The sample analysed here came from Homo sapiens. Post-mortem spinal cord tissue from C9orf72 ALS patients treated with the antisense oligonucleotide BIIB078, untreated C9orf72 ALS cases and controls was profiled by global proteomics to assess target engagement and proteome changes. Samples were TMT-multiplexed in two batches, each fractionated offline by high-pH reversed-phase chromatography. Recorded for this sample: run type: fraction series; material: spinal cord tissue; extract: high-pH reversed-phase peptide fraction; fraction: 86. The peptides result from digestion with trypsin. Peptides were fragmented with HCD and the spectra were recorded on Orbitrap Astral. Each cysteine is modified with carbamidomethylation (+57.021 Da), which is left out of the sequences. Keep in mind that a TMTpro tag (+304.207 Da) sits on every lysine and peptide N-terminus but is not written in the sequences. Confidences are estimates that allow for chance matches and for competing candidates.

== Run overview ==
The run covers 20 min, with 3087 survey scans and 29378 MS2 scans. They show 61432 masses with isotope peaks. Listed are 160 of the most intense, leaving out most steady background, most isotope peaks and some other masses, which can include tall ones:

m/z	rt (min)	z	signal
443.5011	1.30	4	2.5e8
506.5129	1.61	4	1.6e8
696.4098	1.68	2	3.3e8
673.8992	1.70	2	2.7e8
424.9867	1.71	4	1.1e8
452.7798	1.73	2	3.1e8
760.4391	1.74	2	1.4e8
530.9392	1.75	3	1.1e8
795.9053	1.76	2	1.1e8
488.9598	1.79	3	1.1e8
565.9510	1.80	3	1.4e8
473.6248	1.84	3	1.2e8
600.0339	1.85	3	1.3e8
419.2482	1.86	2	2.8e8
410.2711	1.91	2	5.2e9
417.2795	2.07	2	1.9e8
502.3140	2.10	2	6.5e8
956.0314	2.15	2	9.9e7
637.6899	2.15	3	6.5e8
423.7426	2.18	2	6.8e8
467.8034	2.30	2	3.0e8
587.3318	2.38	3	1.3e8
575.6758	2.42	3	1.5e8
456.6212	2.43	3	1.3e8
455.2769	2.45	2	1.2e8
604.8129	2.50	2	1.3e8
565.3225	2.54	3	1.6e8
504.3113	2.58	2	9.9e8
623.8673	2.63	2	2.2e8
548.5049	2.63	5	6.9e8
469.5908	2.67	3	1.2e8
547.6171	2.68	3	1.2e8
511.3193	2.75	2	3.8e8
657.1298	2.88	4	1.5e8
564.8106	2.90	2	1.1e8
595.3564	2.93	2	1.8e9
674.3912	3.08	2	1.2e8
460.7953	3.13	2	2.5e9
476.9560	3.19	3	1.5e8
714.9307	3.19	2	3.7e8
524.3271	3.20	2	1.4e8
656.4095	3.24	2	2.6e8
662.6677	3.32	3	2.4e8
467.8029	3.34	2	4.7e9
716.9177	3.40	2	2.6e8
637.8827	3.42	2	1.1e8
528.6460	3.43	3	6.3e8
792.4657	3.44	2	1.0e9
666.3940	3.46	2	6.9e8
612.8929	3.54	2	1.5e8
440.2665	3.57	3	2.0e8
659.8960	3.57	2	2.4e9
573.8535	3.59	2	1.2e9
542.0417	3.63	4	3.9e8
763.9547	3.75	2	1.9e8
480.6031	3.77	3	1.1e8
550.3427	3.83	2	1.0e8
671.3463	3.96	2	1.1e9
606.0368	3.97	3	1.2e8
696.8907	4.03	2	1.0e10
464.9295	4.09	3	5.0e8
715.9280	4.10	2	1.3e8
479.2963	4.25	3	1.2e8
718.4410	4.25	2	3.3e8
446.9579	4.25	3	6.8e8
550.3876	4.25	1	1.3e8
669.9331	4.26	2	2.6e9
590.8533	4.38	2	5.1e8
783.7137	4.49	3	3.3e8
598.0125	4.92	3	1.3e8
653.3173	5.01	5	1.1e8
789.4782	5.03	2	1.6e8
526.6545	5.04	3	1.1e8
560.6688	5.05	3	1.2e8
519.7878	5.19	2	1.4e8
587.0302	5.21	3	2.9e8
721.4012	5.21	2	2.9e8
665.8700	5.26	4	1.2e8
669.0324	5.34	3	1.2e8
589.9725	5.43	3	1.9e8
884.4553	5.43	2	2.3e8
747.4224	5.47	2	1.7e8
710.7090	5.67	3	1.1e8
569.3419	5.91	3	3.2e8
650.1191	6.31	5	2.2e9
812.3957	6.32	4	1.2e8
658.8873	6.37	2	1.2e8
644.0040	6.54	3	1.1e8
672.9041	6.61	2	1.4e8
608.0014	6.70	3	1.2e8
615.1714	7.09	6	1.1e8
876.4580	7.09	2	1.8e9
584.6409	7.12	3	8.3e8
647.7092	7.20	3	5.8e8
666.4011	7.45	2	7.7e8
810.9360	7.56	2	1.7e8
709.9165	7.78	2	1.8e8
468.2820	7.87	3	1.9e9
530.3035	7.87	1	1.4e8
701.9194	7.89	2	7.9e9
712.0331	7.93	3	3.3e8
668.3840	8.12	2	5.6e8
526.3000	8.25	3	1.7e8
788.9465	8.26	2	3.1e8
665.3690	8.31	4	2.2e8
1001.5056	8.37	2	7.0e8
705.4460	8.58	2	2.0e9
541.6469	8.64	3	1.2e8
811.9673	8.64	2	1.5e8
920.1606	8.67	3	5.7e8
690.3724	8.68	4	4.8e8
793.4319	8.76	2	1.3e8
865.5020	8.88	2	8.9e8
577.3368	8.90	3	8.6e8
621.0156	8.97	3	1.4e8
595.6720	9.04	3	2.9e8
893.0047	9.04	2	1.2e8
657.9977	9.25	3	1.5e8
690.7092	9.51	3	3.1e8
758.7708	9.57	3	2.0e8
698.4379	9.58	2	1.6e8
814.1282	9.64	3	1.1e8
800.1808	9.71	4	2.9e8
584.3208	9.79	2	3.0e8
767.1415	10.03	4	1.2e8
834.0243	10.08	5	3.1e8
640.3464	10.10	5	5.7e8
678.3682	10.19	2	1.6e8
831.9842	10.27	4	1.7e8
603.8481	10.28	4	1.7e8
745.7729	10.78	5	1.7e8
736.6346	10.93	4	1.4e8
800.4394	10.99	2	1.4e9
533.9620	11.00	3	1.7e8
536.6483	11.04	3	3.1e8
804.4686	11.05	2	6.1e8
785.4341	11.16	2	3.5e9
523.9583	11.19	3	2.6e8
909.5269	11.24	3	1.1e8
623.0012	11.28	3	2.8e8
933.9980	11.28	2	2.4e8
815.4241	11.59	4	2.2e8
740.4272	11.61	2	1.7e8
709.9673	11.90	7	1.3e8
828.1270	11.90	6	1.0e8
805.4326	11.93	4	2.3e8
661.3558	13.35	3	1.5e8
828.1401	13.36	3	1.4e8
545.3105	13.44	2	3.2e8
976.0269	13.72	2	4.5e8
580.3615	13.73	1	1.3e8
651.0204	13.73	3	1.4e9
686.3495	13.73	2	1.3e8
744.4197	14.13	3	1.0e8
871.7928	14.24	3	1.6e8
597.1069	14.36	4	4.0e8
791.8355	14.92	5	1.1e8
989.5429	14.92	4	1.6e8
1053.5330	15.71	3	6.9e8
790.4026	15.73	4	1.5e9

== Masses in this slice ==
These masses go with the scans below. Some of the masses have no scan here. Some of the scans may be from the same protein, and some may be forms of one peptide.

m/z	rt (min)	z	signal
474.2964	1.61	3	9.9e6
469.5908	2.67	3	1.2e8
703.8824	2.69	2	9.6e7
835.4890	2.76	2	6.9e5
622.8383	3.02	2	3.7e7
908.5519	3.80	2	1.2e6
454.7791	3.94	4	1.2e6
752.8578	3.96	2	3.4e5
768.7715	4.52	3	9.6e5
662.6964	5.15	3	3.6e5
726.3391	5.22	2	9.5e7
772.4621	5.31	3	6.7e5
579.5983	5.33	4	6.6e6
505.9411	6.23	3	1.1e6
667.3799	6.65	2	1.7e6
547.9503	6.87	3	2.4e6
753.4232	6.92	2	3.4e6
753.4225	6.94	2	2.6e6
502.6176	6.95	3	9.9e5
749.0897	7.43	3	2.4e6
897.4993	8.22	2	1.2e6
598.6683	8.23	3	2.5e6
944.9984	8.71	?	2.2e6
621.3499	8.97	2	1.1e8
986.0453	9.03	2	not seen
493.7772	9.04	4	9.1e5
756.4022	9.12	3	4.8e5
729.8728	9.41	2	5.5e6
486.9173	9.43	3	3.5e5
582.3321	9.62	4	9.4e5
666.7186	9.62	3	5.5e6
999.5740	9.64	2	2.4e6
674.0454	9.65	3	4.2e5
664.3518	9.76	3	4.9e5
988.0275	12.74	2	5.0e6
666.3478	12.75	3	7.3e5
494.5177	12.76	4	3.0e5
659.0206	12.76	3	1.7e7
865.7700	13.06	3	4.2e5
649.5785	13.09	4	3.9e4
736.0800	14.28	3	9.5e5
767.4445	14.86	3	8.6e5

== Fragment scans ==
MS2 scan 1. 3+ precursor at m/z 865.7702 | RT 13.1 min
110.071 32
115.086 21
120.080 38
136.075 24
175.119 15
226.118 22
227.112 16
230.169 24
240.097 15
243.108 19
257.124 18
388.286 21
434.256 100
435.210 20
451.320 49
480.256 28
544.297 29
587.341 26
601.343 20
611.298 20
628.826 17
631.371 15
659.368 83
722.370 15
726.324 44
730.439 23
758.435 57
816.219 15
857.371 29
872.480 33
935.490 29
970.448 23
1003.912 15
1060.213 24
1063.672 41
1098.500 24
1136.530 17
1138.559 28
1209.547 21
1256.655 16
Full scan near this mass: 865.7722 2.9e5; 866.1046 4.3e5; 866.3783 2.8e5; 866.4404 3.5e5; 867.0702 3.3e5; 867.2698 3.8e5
Marked peaks: imm. F = 120.080, y1 = 175.119, PQ internal = 226.118, NQ internal = 243.108, QQ internal = 257.124, b1 = 434.256, y4 = 480.256, y5 = 611.298, a3 = 631.371, b3 = 659.368, y6 = 726.324, a4 = 730.439, b4 = 758.435, y7 = 857.371, b5 = 872.480, y8 = 970.448, y9 = 1098.500, y10-NH3 = 1209.547, b8 = 1256.655
First choice: EPQVNQQQLQQLMDMGFTR 99%
From: E3 ubiquitin-protein ligase HUWE1 (HUWE1, Q7Z6Z7)

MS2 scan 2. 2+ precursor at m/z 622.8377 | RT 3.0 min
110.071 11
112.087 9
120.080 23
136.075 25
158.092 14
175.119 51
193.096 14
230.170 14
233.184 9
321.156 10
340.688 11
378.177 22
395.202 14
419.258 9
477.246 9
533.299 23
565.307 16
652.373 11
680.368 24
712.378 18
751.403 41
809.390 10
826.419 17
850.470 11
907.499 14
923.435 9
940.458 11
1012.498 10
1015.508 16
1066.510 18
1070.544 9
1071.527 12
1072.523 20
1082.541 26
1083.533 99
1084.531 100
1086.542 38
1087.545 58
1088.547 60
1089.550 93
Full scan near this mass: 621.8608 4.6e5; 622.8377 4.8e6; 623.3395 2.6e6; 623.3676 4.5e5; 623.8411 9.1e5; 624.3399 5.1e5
Marked peaks: imm. R-NH3 = 112.087, imm. F = 120.080, imm. Y = 136.075, y1-NH3 = 158.092, y1 = 175.119, y2-NH3 = 321.156, y3-NH3 = 378.177, y3 = 395.202, b1 = 419.258, y4-NH3 = 477.246, b2 = 533.299, y5 = 565.307, a3 = 652.373, b3 = 680.368, y6 = 712.378, b4 = 751.403, y7-NH3 = 809.390, y7 = 826.419, b5 = 850.470, b6 = 907.499, b7 = 1070.544
First choice: NNFAVGYR 99%
From: Non-selective voltage-gated ion channel VDAC2 (VDAC2, P45880)

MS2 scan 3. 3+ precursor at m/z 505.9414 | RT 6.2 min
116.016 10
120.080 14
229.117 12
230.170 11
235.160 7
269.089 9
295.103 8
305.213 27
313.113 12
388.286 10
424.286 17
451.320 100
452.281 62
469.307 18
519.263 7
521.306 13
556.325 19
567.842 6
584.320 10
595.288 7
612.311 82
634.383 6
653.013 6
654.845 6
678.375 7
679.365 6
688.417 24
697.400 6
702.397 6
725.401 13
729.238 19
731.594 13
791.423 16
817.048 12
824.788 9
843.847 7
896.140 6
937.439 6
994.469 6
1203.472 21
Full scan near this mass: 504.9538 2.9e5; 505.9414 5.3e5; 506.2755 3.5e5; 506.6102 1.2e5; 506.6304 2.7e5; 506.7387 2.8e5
Marked peaks: imm. F = 120.080, LD internal = 229.117, cleaved tag = 305.213, a1 = 424.286, y1 = 451.320, b1 = 452.281, a2 = 584.320, b2 = 612.311, a3 = 697.400, b3 = 725.401, y5 = 791.423, b5 = 937.439, b6 = 994.469
First choice: FCLDN(-nh3)GAK 75%
From: Phosphoglycerate kinase 1 (PGK1, P00558), if the peptide is right

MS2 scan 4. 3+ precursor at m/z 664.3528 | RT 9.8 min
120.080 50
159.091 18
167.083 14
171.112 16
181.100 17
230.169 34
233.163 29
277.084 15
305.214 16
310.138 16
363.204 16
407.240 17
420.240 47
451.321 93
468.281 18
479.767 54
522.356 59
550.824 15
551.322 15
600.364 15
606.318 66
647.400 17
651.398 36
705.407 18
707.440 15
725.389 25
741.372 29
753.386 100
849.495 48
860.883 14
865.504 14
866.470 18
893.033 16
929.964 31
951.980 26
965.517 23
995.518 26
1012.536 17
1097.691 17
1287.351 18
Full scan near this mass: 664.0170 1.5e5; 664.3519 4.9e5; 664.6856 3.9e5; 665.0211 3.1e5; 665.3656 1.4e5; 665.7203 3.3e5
Marked peaks: imm. F = 120.080, imm. W = 159.091, EM(ox) internal = 277.084, cleaved tag = 305.214, b1 = 420.240, y1 = 451.321, y2 = 522.356, b2 = 606.318, y3 = 651.398, a3 = 725.389, b3 = 753.386, y5 = 849.495, b4 = 866.470, b5 = 995.518
First choice: DWFIEM(ox)PTEAK 99%
From: Microtubule-associated protein 2 (MAP2, P11137)

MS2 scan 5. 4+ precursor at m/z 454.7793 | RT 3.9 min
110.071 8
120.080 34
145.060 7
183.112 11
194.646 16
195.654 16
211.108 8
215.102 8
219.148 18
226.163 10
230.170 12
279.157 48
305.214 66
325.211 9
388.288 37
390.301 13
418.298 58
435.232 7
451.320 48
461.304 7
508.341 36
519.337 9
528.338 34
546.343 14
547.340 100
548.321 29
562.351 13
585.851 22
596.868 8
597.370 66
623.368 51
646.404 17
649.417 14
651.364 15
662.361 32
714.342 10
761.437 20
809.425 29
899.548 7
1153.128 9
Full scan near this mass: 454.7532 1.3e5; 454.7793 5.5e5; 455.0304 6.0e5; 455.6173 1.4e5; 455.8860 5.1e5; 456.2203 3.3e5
Marked peaks: VD internal = 215.102, y1^2 = 226.163, cleaved tag = 305.214, a1 = 390.301, b1 = 418.298, y1 = 451.320, y2 = 508.341, y4^2 = 528.338, b2 = 547.340, y5^2 = 585.851, b5^2 = 597.370, y3 = 623.368, b3 = 646.404, b4 = 761.437
First choice: IEVDKN(deam)GK 99%
From: Versican core protein (VCAN, P13611)

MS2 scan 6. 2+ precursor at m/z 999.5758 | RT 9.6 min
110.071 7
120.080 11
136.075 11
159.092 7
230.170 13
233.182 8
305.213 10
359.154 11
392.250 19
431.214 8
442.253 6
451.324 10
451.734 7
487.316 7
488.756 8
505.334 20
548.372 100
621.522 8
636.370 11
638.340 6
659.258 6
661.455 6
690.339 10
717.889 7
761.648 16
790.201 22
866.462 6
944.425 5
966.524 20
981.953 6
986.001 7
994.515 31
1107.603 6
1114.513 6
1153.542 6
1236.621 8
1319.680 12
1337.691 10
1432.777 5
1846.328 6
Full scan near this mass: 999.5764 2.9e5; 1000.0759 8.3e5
Marked peaks: cleaved tag = 305.213, TEQ internal = 359.154, b1 = 392.250, y1 = 451.324, b2-H2O = 487.316, b2 = 505.334, y2 = 548.372, b3 = 636.370, y3 = 661.455, b5 = 866.462, a6 = 966.524, b6 = 994.515, b7 = 1107.603, b9-H2O = 1319.680, b9 = 1337.691, b10-H2O = 1432.777
First choice: SIMTEQLETIPK 99%
From: Microtubule-associated protein 2 (MAP2, P11137)

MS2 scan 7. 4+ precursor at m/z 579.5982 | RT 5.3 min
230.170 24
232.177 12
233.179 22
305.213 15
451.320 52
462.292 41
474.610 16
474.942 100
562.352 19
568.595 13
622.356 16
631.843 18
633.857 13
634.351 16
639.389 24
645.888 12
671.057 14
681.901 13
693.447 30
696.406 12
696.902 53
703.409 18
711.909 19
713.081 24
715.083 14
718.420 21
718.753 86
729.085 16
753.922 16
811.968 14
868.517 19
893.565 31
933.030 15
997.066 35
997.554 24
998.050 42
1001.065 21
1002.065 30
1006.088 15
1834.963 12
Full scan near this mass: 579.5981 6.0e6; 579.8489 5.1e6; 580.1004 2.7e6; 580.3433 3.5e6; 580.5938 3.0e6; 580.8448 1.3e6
Marked peaks: cleaved tag = 305.213, y1 = 451.320, b3^2 = 462.292, b7^3 = 474.942, y2-H2O = 562.352, b11^3 = 622.356, y8^2 = 639.389, b6-NH3^2 = 645.888, y3 = 693.447, y9^2 = 696.902, b7^2 = 711.909, b8-NH3^2 = 753.922, b9^2 = 811.968, b10^2 = 868.517, y5 = 893.565, b11^2 = 933.030
First choice: KAN(deam)DRLDTVLEK 99%
From: Microtubule-associated protein 2 (MAP2, P11137)

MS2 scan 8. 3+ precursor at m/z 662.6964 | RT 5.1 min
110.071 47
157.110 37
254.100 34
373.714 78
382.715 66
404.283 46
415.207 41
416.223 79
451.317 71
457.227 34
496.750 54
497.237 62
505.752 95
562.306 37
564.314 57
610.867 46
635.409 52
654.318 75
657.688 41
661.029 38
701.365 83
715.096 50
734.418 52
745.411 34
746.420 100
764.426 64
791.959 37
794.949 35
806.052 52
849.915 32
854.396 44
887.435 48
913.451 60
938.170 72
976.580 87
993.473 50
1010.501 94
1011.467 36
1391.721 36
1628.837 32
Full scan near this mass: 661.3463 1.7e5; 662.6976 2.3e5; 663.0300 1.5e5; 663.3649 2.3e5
Marked peaks: y1-H2O = 157.110, b1 = 404.283, y8^2 = 457.227, y9-H2O^2 = 496.750, y9-NH3^2 = 497.237, y9^2 = 505.752, y10^2 = 562.306, b2 = 564.314, y6 = 701.365, b4-H2O = 746.420, b4 = 764.426, y8 = 913.451, b6 = 976.580, y9-NH3 = 993.473, y9 = 1010.501
First choice: VCVTVLPPDESGRPR 99%
From: Signal-induced proliferation-associated protein 1 (SIPA1, Q96FS4)

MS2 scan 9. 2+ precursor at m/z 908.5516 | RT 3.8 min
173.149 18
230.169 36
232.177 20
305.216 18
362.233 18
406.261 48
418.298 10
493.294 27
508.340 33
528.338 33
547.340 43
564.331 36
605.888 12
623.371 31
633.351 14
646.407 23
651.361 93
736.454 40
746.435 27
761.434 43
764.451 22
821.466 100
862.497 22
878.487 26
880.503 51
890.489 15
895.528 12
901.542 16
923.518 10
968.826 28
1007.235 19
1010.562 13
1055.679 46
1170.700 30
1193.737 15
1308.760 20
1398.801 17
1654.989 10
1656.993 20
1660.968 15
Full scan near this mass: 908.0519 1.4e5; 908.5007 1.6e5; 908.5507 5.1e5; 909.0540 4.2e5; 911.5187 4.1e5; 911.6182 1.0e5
The same neutral mass as scan 5, at another charge and at about the same time. The peaks in common include that scan's b1, b2, b3, b4, y2, y3 and y4^2.
Marked peaks: cleaved tag = 305.216, b1 = 418.298, y2 = 508.340, y4^2 = 528.338, b2 = 547.340, y3 = 623.371, b3 = 646.407, b4 = 761.434, y4 = 1055.679, y5 = 1170.700, b5 = 1193.737, b6 = 1308.760, y7 = 1398.801
First choice: IEVDKN(deam)GK 99%
From: Versican core protein (VCAN, P13611)

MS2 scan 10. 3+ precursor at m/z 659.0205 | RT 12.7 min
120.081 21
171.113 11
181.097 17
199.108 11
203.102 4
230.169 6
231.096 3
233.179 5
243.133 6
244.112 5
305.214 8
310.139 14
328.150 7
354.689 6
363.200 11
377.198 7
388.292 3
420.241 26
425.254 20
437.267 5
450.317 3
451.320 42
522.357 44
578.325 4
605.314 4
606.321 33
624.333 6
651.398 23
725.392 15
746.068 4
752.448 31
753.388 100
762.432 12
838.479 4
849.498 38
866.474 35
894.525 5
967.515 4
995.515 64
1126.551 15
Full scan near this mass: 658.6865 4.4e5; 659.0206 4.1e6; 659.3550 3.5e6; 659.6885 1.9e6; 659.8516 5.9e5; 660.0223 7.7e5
Relative to scan 4, the neutral mass is about 16.00 Da lighter. Recurring here: scan 4's b2, b3, b4, b5, y1, y2, y3 and y5.
Marked peaks: imm. F = 120.081, PT-CO internal = 171.113, PT-H2O internal = 181.097, PT internal = 199.108, TE-CO internal = 203.102, TE internal = 231.096, IE internal = 243.133, cleaved tag = 305.214, PTE-H2O internal = 310.139, PTE internal = 328.150, b1 = 420.241, y5^2 = 425.254, y1 = 451.320, y2 = 522.357, a2 = 578.325, b2 = 606.321, y3 = 651.398, a3 = 725.392, y4 = 752.448, b3 = 753.388, a4 = 838.479, y5 = 849.498, b4 = 866.474, a5 = 967.515, b5 = 995.515, b6 = 1126.551
First choice: DWFIEMPTEAK 99%
From: Microtubule-associated protein 2 (MAP2, P11137)

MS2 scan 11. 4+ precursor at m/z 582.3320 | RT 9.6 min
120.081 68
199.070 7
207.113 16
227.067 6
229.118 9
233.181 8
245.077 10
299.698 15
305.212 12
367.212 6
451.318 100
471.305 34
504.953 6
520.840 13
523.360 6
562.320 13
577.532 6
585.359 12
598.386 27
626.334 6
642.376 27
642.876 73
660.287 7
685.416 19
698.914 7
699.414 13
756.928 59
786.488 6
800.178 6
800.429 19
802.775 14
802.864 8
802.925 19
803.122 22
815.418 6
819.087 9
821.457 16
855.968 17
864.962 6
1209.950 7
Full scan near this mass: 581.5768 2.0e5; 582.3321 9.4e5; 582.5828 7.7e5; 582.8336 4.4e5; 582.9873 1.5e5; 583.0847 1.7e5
Marked peaks: imm. F = 120.081, ED-H2O internal = 227.067, VE internal = 229.118, ED internal = 245.077, y2^2 = 299.698, cleaved tag = 305.212, y1 = 451.318, b3^2 = 471.305, b4^2 = 520.840, b5^2 = 585.359, y2 = 598.386, b6^2 = 642.876, y3 = 685.416, b7^2 = 699.414, b8^2 = 756.928, b9^2 = 821.457, b10-H2O^2 = 855.968, b10^2 = 864.962
First choice: KGFVEDLDESFK 99%
From: Protein disulfide-isomerase TMX3 (TMX3, Q96JJ7)

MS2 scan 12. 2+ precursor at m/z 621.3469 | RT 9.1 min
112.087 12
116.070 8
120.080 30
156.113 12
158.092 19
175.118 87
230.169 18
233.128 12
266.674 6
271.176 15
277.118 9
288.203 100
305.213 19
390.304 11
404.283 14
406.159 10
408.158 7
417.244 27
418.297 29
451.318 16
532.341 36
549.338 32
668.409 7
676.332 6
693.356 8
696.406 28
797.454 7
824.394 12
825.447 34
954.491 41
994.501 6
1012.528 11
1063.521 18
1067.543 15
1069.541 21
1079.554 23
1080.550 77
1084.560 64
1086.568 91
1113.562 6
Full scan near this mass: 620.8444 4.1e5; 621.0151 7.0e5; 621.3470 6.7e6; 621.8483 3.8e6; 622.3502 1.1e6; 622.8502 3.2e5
Marked peaks: imm. R-NH3 = 112.087, imm. F = 120.080, y1-NH3 = 158.092, y1 = 175.118, y2-NH3 = 271.176, FE internal = 277.118, y2 = 288.203, cleaved tag = 305.213, a1 = 390.304, FEE internal = 406.159, MFE internal = 408.158, y3 = 417.244, b1 = 418.297, b2 = 549.338, a3 = 668.409, y5-NH3 = 676.332, y5 = 693.356, b3 = 696.406, a4 = 797.454, y6 = 824.394, b4 = 825.447, b5 = 954.491
First choice: LMFEELR 99%
From: RNA-splicing ligase RtcB homolog (RTCB, Q9Y3I0)

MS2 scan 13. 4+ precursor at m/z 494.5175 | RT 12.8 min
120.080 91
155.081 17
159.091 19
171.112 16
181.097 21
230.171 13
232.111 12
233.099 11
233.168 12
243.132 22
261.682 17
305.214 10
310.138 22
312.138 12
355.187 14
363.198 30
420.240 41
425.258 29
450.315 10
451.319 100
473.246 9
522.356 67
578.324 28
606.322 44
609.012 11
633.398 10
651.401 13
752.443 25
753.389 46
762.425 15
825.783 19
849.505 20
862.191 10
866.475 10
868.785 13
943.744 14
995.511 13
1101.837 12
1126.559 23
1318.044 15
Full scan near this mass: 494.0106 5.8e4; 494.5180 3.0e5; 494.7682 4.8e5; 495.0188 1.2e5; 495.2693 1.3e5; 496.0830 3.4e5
The same neutral mass as scan 10, at another charge and at about the same time. Recurring here: that scan's b5, b6, y1, y2, y3, y4, y5 and y5^2.
Marked peaks: imm. F = 120.080, imm. W = 159.091, IE internal = 243.132, y2^2 = 261.682, cleaved tag = 305.214, b1 = 420.240, y5^2 = 425.258, y1 = 451.319, y2 = 522.356, a2 = 578.324, b2 = 606.322, y3-H2O = 633.398, y3 = 651.401, y4 = 752.443, b3 = 753.389, y5 = 849.505, b4 = 866.475, b5 = 995.511, b6 = 1126.559
First choice: DWFIEMPTEAK 99%
From: Microtubule-associated protein 2 (MAP2, P11137)

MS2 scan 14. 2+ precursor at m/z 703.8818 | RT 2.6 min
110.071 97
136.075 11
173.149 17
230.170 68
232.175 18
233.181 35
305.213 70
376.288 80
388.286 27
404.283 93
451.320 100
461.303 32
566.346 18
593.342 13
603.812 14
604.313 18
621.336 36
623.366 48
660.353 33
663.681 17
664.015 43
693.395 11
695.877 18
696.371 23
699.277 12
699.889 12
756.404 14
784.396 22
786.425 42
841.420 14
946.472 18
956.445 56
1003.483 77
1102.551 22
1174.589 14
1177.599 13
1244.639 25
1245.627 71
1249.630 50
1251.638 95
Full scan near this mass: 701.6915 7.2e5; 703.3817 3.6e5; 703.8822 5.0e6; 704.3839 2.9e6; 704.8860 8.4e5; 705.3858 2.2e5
Marked peaks: imm. Y = 136.075, cleaved tag = 305.213, a1 = 376.288, b1 = 404.283, y1 = 451.320, b2 = 461.303, y2 = 566.346, a3 = 593.342, b3 = 621.336, y3 = 623.366, a4 = 756.404, b4 = 784.396, y4 = 786.425, b5 = 841.420, y5 = 946.472, b6 = 956.445, y6 = 1003.483
First choice: VGCYGDK 99%
From: Versican core protein (VCAN, P13611)

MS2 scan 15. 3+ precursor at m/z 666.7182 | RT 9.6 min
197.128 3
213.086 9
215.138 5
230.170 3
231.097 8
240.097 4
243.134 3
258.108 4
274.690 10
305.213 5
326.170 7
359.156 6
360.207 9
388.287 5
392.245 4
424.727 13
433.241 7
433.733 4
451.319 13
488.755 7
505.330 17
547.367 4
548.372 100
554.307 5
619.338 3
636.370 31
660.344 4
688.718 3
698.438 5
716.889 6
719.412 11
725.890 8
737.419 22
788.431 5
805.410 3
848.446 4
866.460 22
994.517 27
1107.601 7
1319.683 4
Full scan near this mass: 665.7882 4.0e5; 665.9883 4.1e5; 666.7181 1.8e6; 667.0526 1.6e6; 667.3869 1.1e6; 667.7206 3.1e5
Same neutral mass as scan 6, at another charge and at about the same time. Recurring here: scan 6's b1, b2, b3, b5, b6, b7, y1 and y2.
Marked peaks: TI-H2O internal = 197.128, TE-H2O internal = 213.086, TI internal = 215.138, TE internal = 231.097, EQ-H2O internal = 240.097, LE internal = 243.134, EQ internal = 258.108, y2^2 = 274.690, cleaved tag = 305.213, TEQ internal = 359.156, b1 = 392.245, y1 = 451.319, b2 = 505.330, y2 = 548.372, b3 = 636.370, b4-H2O = 719.412, b4 = 737.419, b5-H2O = 848.446, b5 = 866.460, b6 = 994.517, b7 = 1107.601, b9-H2O = 1319.683
First choice: SIMTEQLETIPK 99%
From: Microtubule-associated protein 2 (MAP2, P11137)

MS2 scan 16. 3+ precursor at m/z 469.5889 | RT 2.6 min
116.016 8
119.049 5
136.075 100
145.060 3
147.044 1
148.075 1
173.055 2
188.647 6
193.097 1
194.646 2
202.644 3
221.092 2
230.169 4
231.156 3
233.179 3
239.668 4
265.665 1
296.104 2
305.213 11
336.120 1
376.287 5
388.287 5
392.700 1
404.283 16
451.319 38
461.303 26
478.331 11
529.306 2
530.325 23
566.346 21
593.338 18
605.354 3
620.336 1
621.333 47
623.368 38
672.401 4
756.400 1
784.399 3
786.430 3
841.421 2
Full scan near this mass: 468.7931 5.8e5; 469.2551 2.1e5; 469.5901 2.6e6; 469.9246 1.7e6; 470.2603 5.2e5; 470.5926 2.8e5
Same neutral mass as scan 14, at another charge and at about the same time. The peaks in common include scan 14's b2, b3, b4, b5, y1, y2, y3 and y4.
Marked peaks: imm. Y = 136.075, GD-CO internal = 145.060, GD internal = 173.055, YG-CO internal = 193.097, YG internal = 221.092, cleaved tag = 305.213, YGD internal = 336.120, a1 = 376.287, b1 = 404.283, y1 = 451.319, b2 = 461.303, y2 = 566.346, a3 = 593.338, y3-H2O = 605.354, b3 = 621.333, y3 = 623.368, a4 = 756.400, b4 = 784.399, y4 = 786.430, b5 = 841.421
First choice: VGCYGDK 99%
From: Versican core protein (VCAN, P13611)

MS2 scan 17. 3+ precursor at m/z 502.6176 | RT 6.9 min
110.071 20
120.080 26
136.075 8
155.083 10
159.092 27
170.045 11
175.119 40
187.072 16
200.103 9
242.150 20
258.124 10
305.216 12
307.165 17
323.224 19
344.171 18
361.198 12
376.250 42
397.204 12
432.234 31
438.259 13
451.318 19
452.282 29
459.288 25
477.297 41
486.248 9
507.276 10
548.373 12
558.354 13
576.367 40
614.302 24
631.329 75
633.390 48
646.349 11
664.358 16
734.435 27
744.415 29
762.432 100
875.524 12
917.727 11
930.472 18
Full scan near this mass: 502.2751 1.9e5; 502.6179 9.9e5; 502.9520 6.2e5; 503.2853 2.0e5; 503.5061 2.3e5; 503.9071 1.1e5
Marked peaks: imm. W = 159.092, y1 = 175.119, GE internal = 187.072, QA internal = 200.103, LQ internal = 242.150, AW internal = 258.124, cleaved tag = 305.216, y2-NH3 = 344.171, y2 = 361.198, b1 = 376.250, y3 = 432.234, b2-H2O = 459.288, b2 = 477.297, y4-NH3 = 486.248, a3 = 548.373, b3-H2O = 558.354, b3 = 576.367, y5-NH3 = 614.302, y5 = 631.329, b4 = 633.390, a5 = 734.435, y6 = 744.415, b5 = 762.432, b6 = 875.524, y8 = 930.472
First choice: ATVGELQAAWR 99%
From: Versican core protein (VCAN, P13611)

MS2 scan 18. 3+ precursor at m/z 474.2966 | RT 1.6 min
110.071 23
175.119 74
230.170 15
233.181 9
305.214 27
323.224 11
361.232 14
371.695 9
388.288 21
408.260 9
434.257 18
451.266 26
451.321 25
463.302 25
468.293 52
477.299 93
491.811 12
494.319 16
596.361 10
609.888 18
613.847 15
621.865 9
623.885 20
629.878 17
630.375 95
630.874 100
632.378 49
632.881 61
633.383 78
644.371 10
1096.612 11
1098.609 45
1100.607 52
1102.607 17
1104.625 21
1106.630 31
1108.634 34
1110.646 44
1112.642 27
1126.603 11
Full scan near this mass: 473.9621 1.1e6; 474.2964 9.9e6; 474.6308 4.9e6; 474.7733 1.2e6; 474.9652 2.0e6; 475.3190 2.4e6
Marked peaks: y1 = 175.119, cleaved tag = 305.214, b1 = 434.257, y4-NH3 = 451.266, y4 = 468.293, b3^2 = 477.299, y6^2 = 494.319, b6^2 = 623.885
First choice: ESKPPVR 80%
From: E3 ubiquitin-protein ligase HUWE1 (HUWE1, Q7Z6Z7) (or a close relative), if the peptide is right

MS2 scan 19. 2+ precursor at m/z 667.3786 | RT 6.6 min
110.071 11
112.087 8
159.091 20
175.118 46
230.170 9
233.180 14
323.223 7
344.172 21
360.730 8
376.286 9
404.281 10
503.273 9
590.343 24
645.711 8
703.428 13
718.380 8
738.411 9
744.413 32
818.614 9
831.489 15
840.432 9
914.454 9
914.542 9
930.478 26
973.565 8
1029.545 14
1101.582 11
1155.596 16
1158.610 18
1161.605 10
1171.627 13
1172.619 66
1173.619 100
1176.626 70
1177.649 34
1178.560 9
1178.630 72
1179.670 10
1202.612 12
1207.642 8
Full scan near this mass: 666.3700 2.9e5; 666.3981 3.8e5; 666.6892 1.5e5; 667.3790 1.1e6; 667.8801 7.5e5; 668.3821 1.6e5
Against scan 17, the neutral mass is about 172.09 Da lighter. Shared peaks include scan 17's y1, y6 and y8. Moved by the same mass: that scan's b3 to 404.281 (b1 here), b5 to 590.343 (b3 here), b6 to 703.428 (b4 here).
Marked peaks: imm. R-NH3 = 112.087, imm. W = 159.091, y1 = 175.118, y2-NH3 = 344.172, a1 = 376.286, b1 = 404.281, y4 = 503.273, b3 = 590.343, b4 = 703.428, y6 = 744.413, b5 = 831.489, y8 = 930.478, b7 = 973.565
First choice: VGELQAAWR 99%
From: Versican core protein (VCAN, P13611)

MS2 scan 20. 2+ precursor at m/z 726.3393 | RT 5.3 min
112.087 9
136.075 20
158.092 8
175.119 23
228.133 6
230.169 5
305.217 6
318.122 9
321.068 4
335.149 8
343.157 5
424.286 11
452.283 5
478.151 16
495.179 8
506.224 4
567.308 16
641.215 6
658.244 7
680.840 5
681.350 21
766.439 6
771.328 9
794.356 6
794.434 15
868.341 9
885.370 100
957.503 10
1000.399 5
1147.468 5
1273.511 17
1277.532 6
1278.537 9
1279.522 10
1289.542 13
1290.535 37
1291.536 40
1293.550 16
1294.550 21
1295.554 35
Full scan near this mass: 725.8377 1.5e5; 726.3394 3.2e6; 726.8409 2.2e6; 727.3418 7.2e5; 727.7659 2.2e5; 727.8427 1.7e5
Marked peaks: imm. R-NH3 = 112.087, imm. Y = 136.075, y1-NH3 = 158.092, y1 = 175.119, NL internal = 228.133, y2-NH3 = 318.122, CC internal = 321.068, y2 = 335.149, a1 = 424.286, b1 = 452.283, y3-NH3 = 478.151, y3 = 495.179, DNLY internal = 506.224, b2 = 567.308, y4-NH3 = 641.215, y4 = 658.244, b3 = 681.350, a4 = 766.439, y5 = 771.328, b4 = 794.434, y6-NH3 = 868.341, y6 = 885.370, b5 = 957.503, y7 = 1000.399
First choice: FDNLYCCR 99%
From: S-adenosylhomocysteine hydrolase-like protein 1 (AHCYL1, O43865) (or a close relative)

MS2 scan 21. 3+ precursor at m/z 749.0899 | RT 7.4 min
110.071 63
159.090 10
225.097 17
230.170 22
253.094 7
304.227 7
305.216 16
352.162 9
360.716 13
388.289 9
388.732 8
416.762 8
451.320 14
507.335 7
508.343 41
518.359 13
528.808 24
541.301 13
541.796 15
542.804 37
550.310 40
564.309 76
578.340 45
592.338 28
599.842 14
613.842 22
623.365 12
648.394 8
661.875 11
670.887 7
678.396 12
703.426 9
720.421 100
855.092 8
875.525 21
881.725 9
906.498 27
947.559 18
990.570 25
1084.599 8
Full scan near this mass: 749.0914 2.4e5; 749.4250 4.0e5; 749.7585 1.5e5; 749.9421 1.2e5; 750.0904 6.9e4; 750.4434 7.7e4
Marked peaks: imm. H = 110.071, imm. W = 159.090, DH-CO internal = 225.097, DH internal = 253.094, cleaved tag = 305.216, VDH internal = 352.162, y4^2 = 360.716, b4^2 = 388.732, y1 = 451.320, y2 = 508.343, b7^2 = 564.309, b8^2 = 613.842, y3 = 623.365, b3 = 648.394, b9-NH3^2 = 661.875, y4 = 720.421, b5 = 875.525, y5 = 906.498
First choice: VR(cit)SQVDHVIWPDGK 65%; else VRSQ(deam)VDHVIWPDGK 15%
These differ only in where the modification sits.
From: S-adenosylhomocysteine hydrolase-like protein 1 (AHCYL1, O43865) (or a close relative), if the peptide is right

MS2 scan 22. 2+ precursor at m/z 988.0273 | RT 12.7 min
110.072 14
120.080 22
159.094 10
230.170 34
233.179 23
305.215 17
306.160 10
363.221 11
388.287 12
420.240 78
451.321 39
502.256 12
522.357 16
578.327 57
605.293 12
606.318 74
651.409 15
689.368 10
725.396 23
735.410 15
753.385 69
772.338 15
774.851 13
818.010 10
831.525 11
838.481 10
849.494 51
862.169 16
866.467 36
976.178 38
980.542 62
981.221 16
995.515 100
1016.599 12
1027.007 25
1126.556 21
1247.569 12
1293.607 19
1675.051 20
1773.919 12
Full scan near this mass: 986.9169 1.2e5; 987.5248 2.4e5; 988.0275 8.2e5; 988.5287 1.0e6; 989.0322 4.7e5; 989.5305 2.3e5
The same neutral mass as scan 10, at another charge and at about the same time. Shared peaks include that scan's b3, b4, b5, b6, y1, y2, y3 and y5.
Marked peaks: imm. F = 120.080, imm. W = 159.094, cleaved tag = 305.215, b1 = 420.240, y1 = 451.321, y2 = 522.357, a2 = 578.327, b2 = 606.318, y3 = 651.409, a3 = 725.396, y4-NH3 = 735.410, b3 = 753.385, a4 = 838.481, y5 = 849.494, b4 = 866.467, y6 = 980.542, b5 = 995.515, b6 = 1126.556
First choice: DWFIEMPTEAK 99%
From: Microtubule-associated protein 2 (MAP2, P11137)

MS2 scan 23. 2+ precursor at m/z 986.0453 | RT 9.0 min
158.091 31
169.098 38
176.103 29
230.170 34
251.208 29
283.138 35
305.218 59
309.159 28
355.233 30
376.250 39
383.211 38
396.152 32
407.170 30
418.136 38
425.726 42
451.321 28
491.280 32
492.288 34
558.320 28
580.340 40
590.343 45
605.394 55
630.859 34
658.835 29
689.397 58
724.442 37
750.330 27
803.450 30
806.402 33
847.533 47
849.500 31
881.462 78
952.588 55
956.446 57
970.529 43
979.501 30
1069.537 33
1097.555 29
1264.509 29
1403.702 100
Marked peaks: b1 = 376.250, y1 = 451.321, b2 = 491.280, b3 = 590.343, y3 = 605.394
First choice: ADVQMEFIQGPK 90%
From: Microtubule-associated protein 2 (MAP2, P11137)

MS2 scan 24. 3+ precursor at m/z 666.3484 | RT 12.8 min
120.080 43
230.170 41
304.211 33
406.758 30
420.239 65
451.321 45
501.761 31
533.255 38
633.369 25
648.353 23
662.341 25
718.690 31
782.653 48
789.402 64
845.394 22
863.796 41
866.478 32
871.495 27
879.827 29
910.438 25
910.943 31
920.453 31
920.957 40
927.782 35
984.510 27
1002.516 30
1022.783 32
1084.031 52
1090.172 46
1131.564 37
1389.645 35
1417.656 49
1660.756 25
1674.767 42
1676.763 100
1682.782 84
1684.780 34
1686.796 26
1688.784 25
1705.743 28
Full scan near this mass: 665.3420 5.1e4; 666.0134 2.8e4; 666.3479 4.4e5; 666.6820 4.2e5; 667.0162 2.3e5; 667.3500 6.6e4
Compared with scan 13, this peptide measures about 21.98 Da heavier. Recurring here: that scan's b1, b4 and y1. Moved by the same mass: that scan's y5 to 871.495.
Marked peaks: imm. F = 120.080, b1 = 420.239, y1 = 451.321, y6^2 = 501.761, y10^2 = 789.402, b4 = 866.478, y5 = 871.495, y6-H2O = 984.510, y6 = 1002.516, y7 = 1131.564
First choice: DWFIEMPTEAK, carrying a sodium ion in place of a proton (+21.982 Da) at an undetermined site 90%
From: Microtubule-associated protein 2 (MAP2, P11137)

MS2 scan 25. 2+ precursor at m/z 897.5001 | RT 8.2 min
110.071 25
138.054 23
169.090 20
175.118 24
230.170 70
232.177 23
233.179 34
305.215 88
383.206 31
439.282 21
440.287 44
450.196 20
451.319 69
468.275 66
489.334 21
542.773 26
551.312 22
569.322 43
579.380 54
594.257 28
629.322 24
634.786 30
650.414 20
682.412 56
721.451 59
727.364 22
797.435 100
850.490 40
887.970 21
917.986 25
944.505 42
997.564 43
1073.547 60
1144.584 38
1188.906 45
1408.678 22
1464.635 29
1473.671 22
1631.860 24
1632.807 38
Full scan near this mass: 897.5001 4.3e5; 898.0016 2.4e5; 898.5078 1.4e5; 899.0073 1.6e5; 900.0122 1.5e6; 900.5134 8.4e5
Marked peaks: cleaved tag = 305.215, a1 = 440.287, y1 = 451.319, b1 = 468.275, b2-H2O = 551.312, b2 = 569.322, y2 = 579.380, y3 = 650.414, b3 = 682.412, y4 = 721.451, b4 = 797.435, y5 = 850.490, b5 = 944.505, y6 = 997.564, b6 = 1073.547, b7 = 1144.584
First choice: YTLN(deam)FEAAQK 99%
From: Versican core protein (VCAN, P13611)

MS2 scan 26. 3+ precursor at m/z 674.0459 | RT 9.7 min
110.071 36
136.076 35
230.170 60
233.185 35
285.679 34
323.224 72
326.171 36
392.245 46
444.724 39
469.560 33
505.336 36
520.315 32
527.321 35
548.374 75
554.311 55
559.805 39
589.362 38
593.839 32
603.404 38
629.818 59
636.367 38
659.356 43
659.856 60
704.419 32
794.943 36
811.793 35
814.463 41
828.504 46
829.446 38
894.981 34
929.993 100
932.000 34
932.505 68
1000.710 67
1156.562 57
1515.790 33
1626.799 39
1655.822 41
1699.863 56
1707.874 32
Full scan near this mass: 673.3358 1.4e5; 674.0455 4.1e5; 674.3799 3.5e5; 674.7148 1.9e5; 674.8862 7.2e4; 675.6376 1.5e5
Marked peaks: no assignments
First choice: unassigned

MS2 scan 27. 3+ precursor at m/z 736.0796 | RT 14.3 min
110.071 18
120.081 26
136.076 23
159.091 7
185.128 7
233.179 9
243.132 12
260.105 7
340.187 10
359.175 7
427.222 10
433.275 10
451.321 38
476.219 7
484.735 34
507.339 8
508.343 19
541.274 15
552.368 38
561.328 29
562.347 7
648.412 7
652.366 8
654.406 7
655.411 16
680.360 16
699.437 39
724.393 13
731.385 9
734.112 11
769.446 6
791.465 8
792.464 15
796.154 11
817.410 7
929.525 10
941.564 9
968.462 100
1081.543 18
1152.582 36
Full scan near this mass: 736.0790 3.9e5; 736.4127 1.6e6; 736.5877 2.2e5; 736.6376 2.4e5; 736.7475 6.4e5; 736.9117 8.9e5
Marked peaks: imm. F = 120.081, imm. Y = 136.076, LA internal = 185.128, LE internal = 243.132, b1 = 433.275, y1 = 451.321, y2 = 552.368, b2 = 561.328, y3 = 699.437, b3 = 724.393, y5 = 941.564, b5 = 968.462, b6 = 1081.543, b7 = 1152.582
First choice: QQYEDLALEIFTK 99%
From: WD repeat-containing protein 35 (WDR35, Q9P2L0)

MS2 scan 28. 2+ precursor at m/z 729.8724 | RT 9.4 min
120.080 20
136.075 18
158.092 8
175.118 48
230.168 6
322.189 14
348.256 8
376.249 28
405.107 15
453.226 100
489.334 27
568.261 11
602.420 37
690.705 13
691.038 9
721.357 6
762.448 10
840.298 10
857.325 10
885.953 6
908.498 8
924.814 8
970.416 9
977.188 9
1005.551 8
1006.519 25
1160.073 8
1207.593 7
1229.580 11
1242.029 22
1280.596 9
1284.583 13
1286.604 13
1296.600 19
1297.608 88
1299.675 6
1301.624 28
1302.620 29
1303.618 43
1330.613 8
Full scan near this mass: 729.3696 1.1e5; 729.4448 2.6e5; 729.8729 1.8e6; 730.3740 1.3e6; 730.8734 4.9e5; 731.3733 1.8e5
Marked peaks: imm. F = 120.080, y1-NH3 = 158.092, y1 = 175.118, y2 = 322.189, a1 = 348.256, b1 = 376.249, CED internal = 405.107, y3 = 453.226, b2 = 489.334, y4 = 568.261, b3 = 602.420, p-NH3^2 = 721.357, b4 = 762.448, y6-NH3 = 840.298, y6 = 857.325, y7 = 970.416, b6 = 1006.519
First choice: ALLCEDMFR 99%
From: Fatty-acid amide hydrolase 1 (FAAH, O00519)

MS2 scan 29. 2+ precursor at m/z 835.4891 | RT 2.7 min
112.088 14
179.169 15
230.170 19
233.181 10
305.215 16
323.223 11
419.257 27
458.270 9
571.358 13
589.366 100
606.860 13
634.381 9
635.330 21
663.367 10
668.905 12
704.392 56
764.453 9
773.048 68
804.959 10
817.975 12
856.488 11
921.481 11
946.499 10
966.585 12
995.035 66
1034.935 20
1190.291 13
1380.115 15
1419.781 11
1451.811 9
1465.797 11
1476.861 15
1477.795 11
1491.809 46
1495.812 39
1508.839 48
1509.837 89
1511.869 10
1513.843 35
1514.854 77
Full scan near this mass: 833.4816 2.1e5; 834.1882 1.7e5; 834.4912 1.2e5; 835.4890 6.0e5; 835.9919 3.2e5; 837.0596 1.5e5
Marked peaks: imm. R-NH3 = 112.088, cleaved tag = 305.215, b1 = 419.257, y4-H2O = 458.270, y5-H2O = 571.358, y5 = 589.366, KDD internal = 663.367, y6 = 704.392, b3 = 966.585
First choice: NKDDLTLSR 90%
From: Microtubule-associated protein 2 (MAP2, P11137)

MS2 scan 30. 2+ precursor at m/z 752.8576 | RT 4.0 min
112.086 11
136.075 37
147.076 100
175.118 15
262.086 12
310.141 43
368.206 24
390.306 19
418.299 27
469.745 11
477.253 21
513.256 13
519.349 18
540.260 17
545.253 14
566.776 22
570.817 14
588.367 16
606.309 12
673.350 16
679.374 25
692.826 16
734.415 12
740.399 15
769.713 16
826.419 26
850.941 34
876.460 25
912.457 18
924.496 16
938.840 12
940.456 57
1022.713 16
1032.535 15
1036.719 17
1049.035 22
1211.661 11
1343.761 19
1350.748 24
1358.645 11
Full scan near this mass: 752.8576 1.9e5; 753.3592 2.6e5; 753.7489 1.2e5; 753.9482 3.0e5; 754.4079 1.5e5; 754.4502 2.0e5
Marked peaks: imm. Y = 136.075, y1 = 147.076, TC internal = 262.086, y2 = 310.141, a1 = 390.306, b1 = 418.299, b2 = 519.349, b3 = 679.374, b4 = 826.419, b5-CH4SO = 876.460, a5 = 912.457, b5 = 940.456, b9 = 1358.645
First choice: ITCM(ox)NPSAYQ 99%
From: Versican core protein (VCAN, P13611)

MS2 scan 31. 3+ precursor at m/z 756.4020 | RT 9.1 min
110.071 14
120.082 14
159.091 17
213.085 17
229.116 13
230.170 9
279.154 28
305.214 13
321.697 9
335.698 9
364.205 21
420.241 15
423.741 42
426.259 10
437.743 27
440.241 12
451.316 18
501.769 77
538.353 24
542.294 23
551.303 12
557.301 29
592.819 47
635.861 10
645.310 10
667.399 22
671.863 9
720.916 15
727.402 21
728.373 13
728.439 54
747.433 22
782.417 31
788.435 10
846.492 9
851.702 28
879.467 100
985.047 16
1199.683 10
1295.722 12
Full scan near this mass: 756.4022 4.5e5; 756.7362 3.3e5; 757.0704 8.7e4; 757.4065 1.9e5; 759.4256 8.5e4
Marked peaks: imm. H = 110.071, imm. F = 120.082, imm. W = 159.091, PD internal = 213.085, b2^2 = 279.154, cleaved tag = 305.214, b3^2 = 335.698, b4^2 = 364.205, b1 = 420.241, b5^2 = 437.743, y5^2 = 440.241, y1 = 451.316, b6^2 = 501.769, y2 = 538.353, b7-H2O^2 = 542.294, b7^2 = 551.303, b2 = 557.301, b8-H2O^2 = 592.819, y3 = 667.399, b4 = 727.402, y4 = 782.417, y5 = 879.467
First choice: DHLGFQVTWPDESK 99%
From: Carboxypeptidase N subunit 2 (CPN2, P22792)

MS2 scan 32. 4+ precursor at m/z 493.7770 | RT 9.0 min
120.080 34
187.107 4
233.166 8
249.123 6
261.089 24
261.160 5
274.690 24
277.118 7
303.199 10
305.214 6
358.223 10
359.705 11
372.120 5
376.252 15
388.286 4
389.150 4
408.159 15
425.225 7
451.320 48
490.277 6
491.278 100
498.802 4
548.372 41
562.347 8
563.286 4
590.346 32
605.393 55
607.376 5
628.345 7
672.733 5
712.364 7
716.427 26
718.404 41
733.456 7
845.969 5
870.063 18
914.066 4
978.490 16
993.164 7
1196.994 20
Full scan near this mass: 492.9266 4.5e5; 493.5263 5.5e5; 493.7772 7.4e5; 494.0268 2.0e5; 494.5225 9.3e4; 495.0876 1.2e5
Marked peaks: imm. F = 120.080, FI-CO internal = 233.166, EF-CO internal = 249.123, ME internal = 261.089, FI internal = 261.160, y2^2 = 274.690, EF internal = 277.118, y3^2 = 303.199, cleaved tag = 305.214, b1 = 376.252, QME internal = 389.150, MEF internal = 408.159, y1 = 451.320, b2 = 491.278, y2 = 548.372, a3 = 562.347, b3 = 590.346, y3 = 605.393, y4-NH3 = 716.427, b4 = 718.404, y4 = 733.456, b6 = 978.490
First choice: ADVQMEFIQGPK with an M+1 precursor 99%
From: Microtubule-associated protein 2 (MAP2, P11137)

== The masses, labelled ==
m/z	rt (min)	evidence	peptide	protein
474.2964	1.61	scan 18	ESKPPVR (uncertain)	HUWE1 (or a close relative), if the peptide is right
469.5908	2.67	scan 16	VGCYGDK	VCAN
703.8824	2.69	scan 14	VGCYGDK	VCAN
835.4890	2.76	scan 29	NKDDLTLSR	MAP2
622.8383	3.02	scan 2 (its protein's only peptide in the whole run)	NNFAVGYR	VDAC2 (rests on one peptide)
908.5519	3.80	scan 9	IEVDKN(deam)GK	VCAN
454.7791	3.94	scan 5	IEVDKN(deam)GK	VCAN
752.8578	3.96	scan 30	ITCM(ox)NPSAYQ	VCAN
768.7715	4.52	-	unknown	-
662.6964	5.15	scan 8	VCVTVLPPDESGRPR	SIPA1
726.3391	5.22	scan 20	FDNLYCCR	AHCYL1 (or a close relative)
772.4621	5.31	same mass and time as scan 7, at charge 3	KAN(deam)DRLDTVLEK	MAP2
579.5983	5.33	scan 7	KAN(deam)DRLDTVLEK	MAP2
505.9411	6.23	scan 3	FCLDN(-nh3)GAK (uncertain)	PGK1, if the peptide is right
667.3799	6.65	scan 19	VGELQAAWR	VCAN
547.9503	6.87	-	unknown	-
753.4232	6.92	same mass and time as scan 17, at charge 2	ATVGELQAAWR	VCAN
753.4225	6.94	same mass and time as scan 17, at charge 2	ATVGELQAAWR	VCAN
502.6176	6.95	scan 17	ATVGELQAAWR	VCAN
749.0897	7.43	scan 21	VR(cit)SQVDHVIWPDGK (uncertain)	AHCYL1 (or a close relative), if the peptide is right
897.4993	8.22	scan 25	YTLN(deam)FEAAQK	VCAN
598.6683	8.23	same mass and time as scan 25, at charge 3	YTLN(deam)FEAAQK	VCAN
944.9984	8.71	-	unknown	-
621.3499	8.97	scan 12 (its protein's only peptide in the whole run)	LMFEELR	RTCB (rests on one peptide)
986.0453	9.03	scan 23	ADVQMEFIQGPK	MAP2
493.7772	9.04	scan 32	ADVQMEFIQGPK with an M+1 precursor	MAP2
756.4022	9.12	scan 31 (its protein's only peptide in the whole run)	DHLGFQVTWPDESK	CPN2 (rests on one peptide)
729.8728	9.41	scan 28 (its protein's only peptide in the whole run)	ALLCEDMFR	FAAH (rests on one peptide)
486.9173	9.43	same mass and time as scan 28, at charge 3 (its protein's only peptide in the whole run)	ALLCEDMFR	FAAH (rests on one peptide)
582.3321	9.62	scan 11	KGFVEDLDESFK	TMX3
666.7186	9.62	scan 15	SIMTEQLETIPK	MAP2
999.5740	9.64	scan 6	SIMTEQLETIPK	MAP2
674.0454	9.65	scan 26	unknown	-
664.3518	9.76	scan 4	DWFIEM(ox)PTEAK	MAP2
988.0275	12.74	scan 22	DWFIEMPTEAK	MAP2
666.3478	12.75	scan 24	DWFIEMPTEAK, carrying a sodium ion in place of a proton (+21.982 Da) at an undetermined site	MAP2
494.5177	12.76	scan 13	DWFIEMPTEAK	MAP2
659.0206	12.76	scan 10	DWFIEMPTEAK	MAP2
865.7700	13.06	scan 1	EPQVNQQQLQQLMDMGFTR	HUWE1
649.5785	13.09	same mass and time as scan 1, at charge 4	EPQVNQQQLQQLMDMGFTR	HUWE1
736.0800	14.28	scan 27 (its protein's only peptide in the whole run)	QQYEDLALEIFTK	WDR35 (rests on one peptide)
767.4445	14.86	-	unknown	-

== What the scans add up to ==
- Scans 4, 6, 7, 10, 13, 15, 22, 23, 24, 29 and 32: 5 peptides of Microtubule-associated protein 2 (MAP2, P11137). These scans cover residues 264-274, 677-685, 955-966, 1190-1201 and 1398-1409 of its 1827 residues.
- Scans 5, 9, 14, 16, 17, 19, 25 and 30: 6 peptides of Versican core protein (VCAN, P13611). These scans cover residues 69-76, 161-170, 215-221, 278-288 and 3350-3359 of its 3396 residues.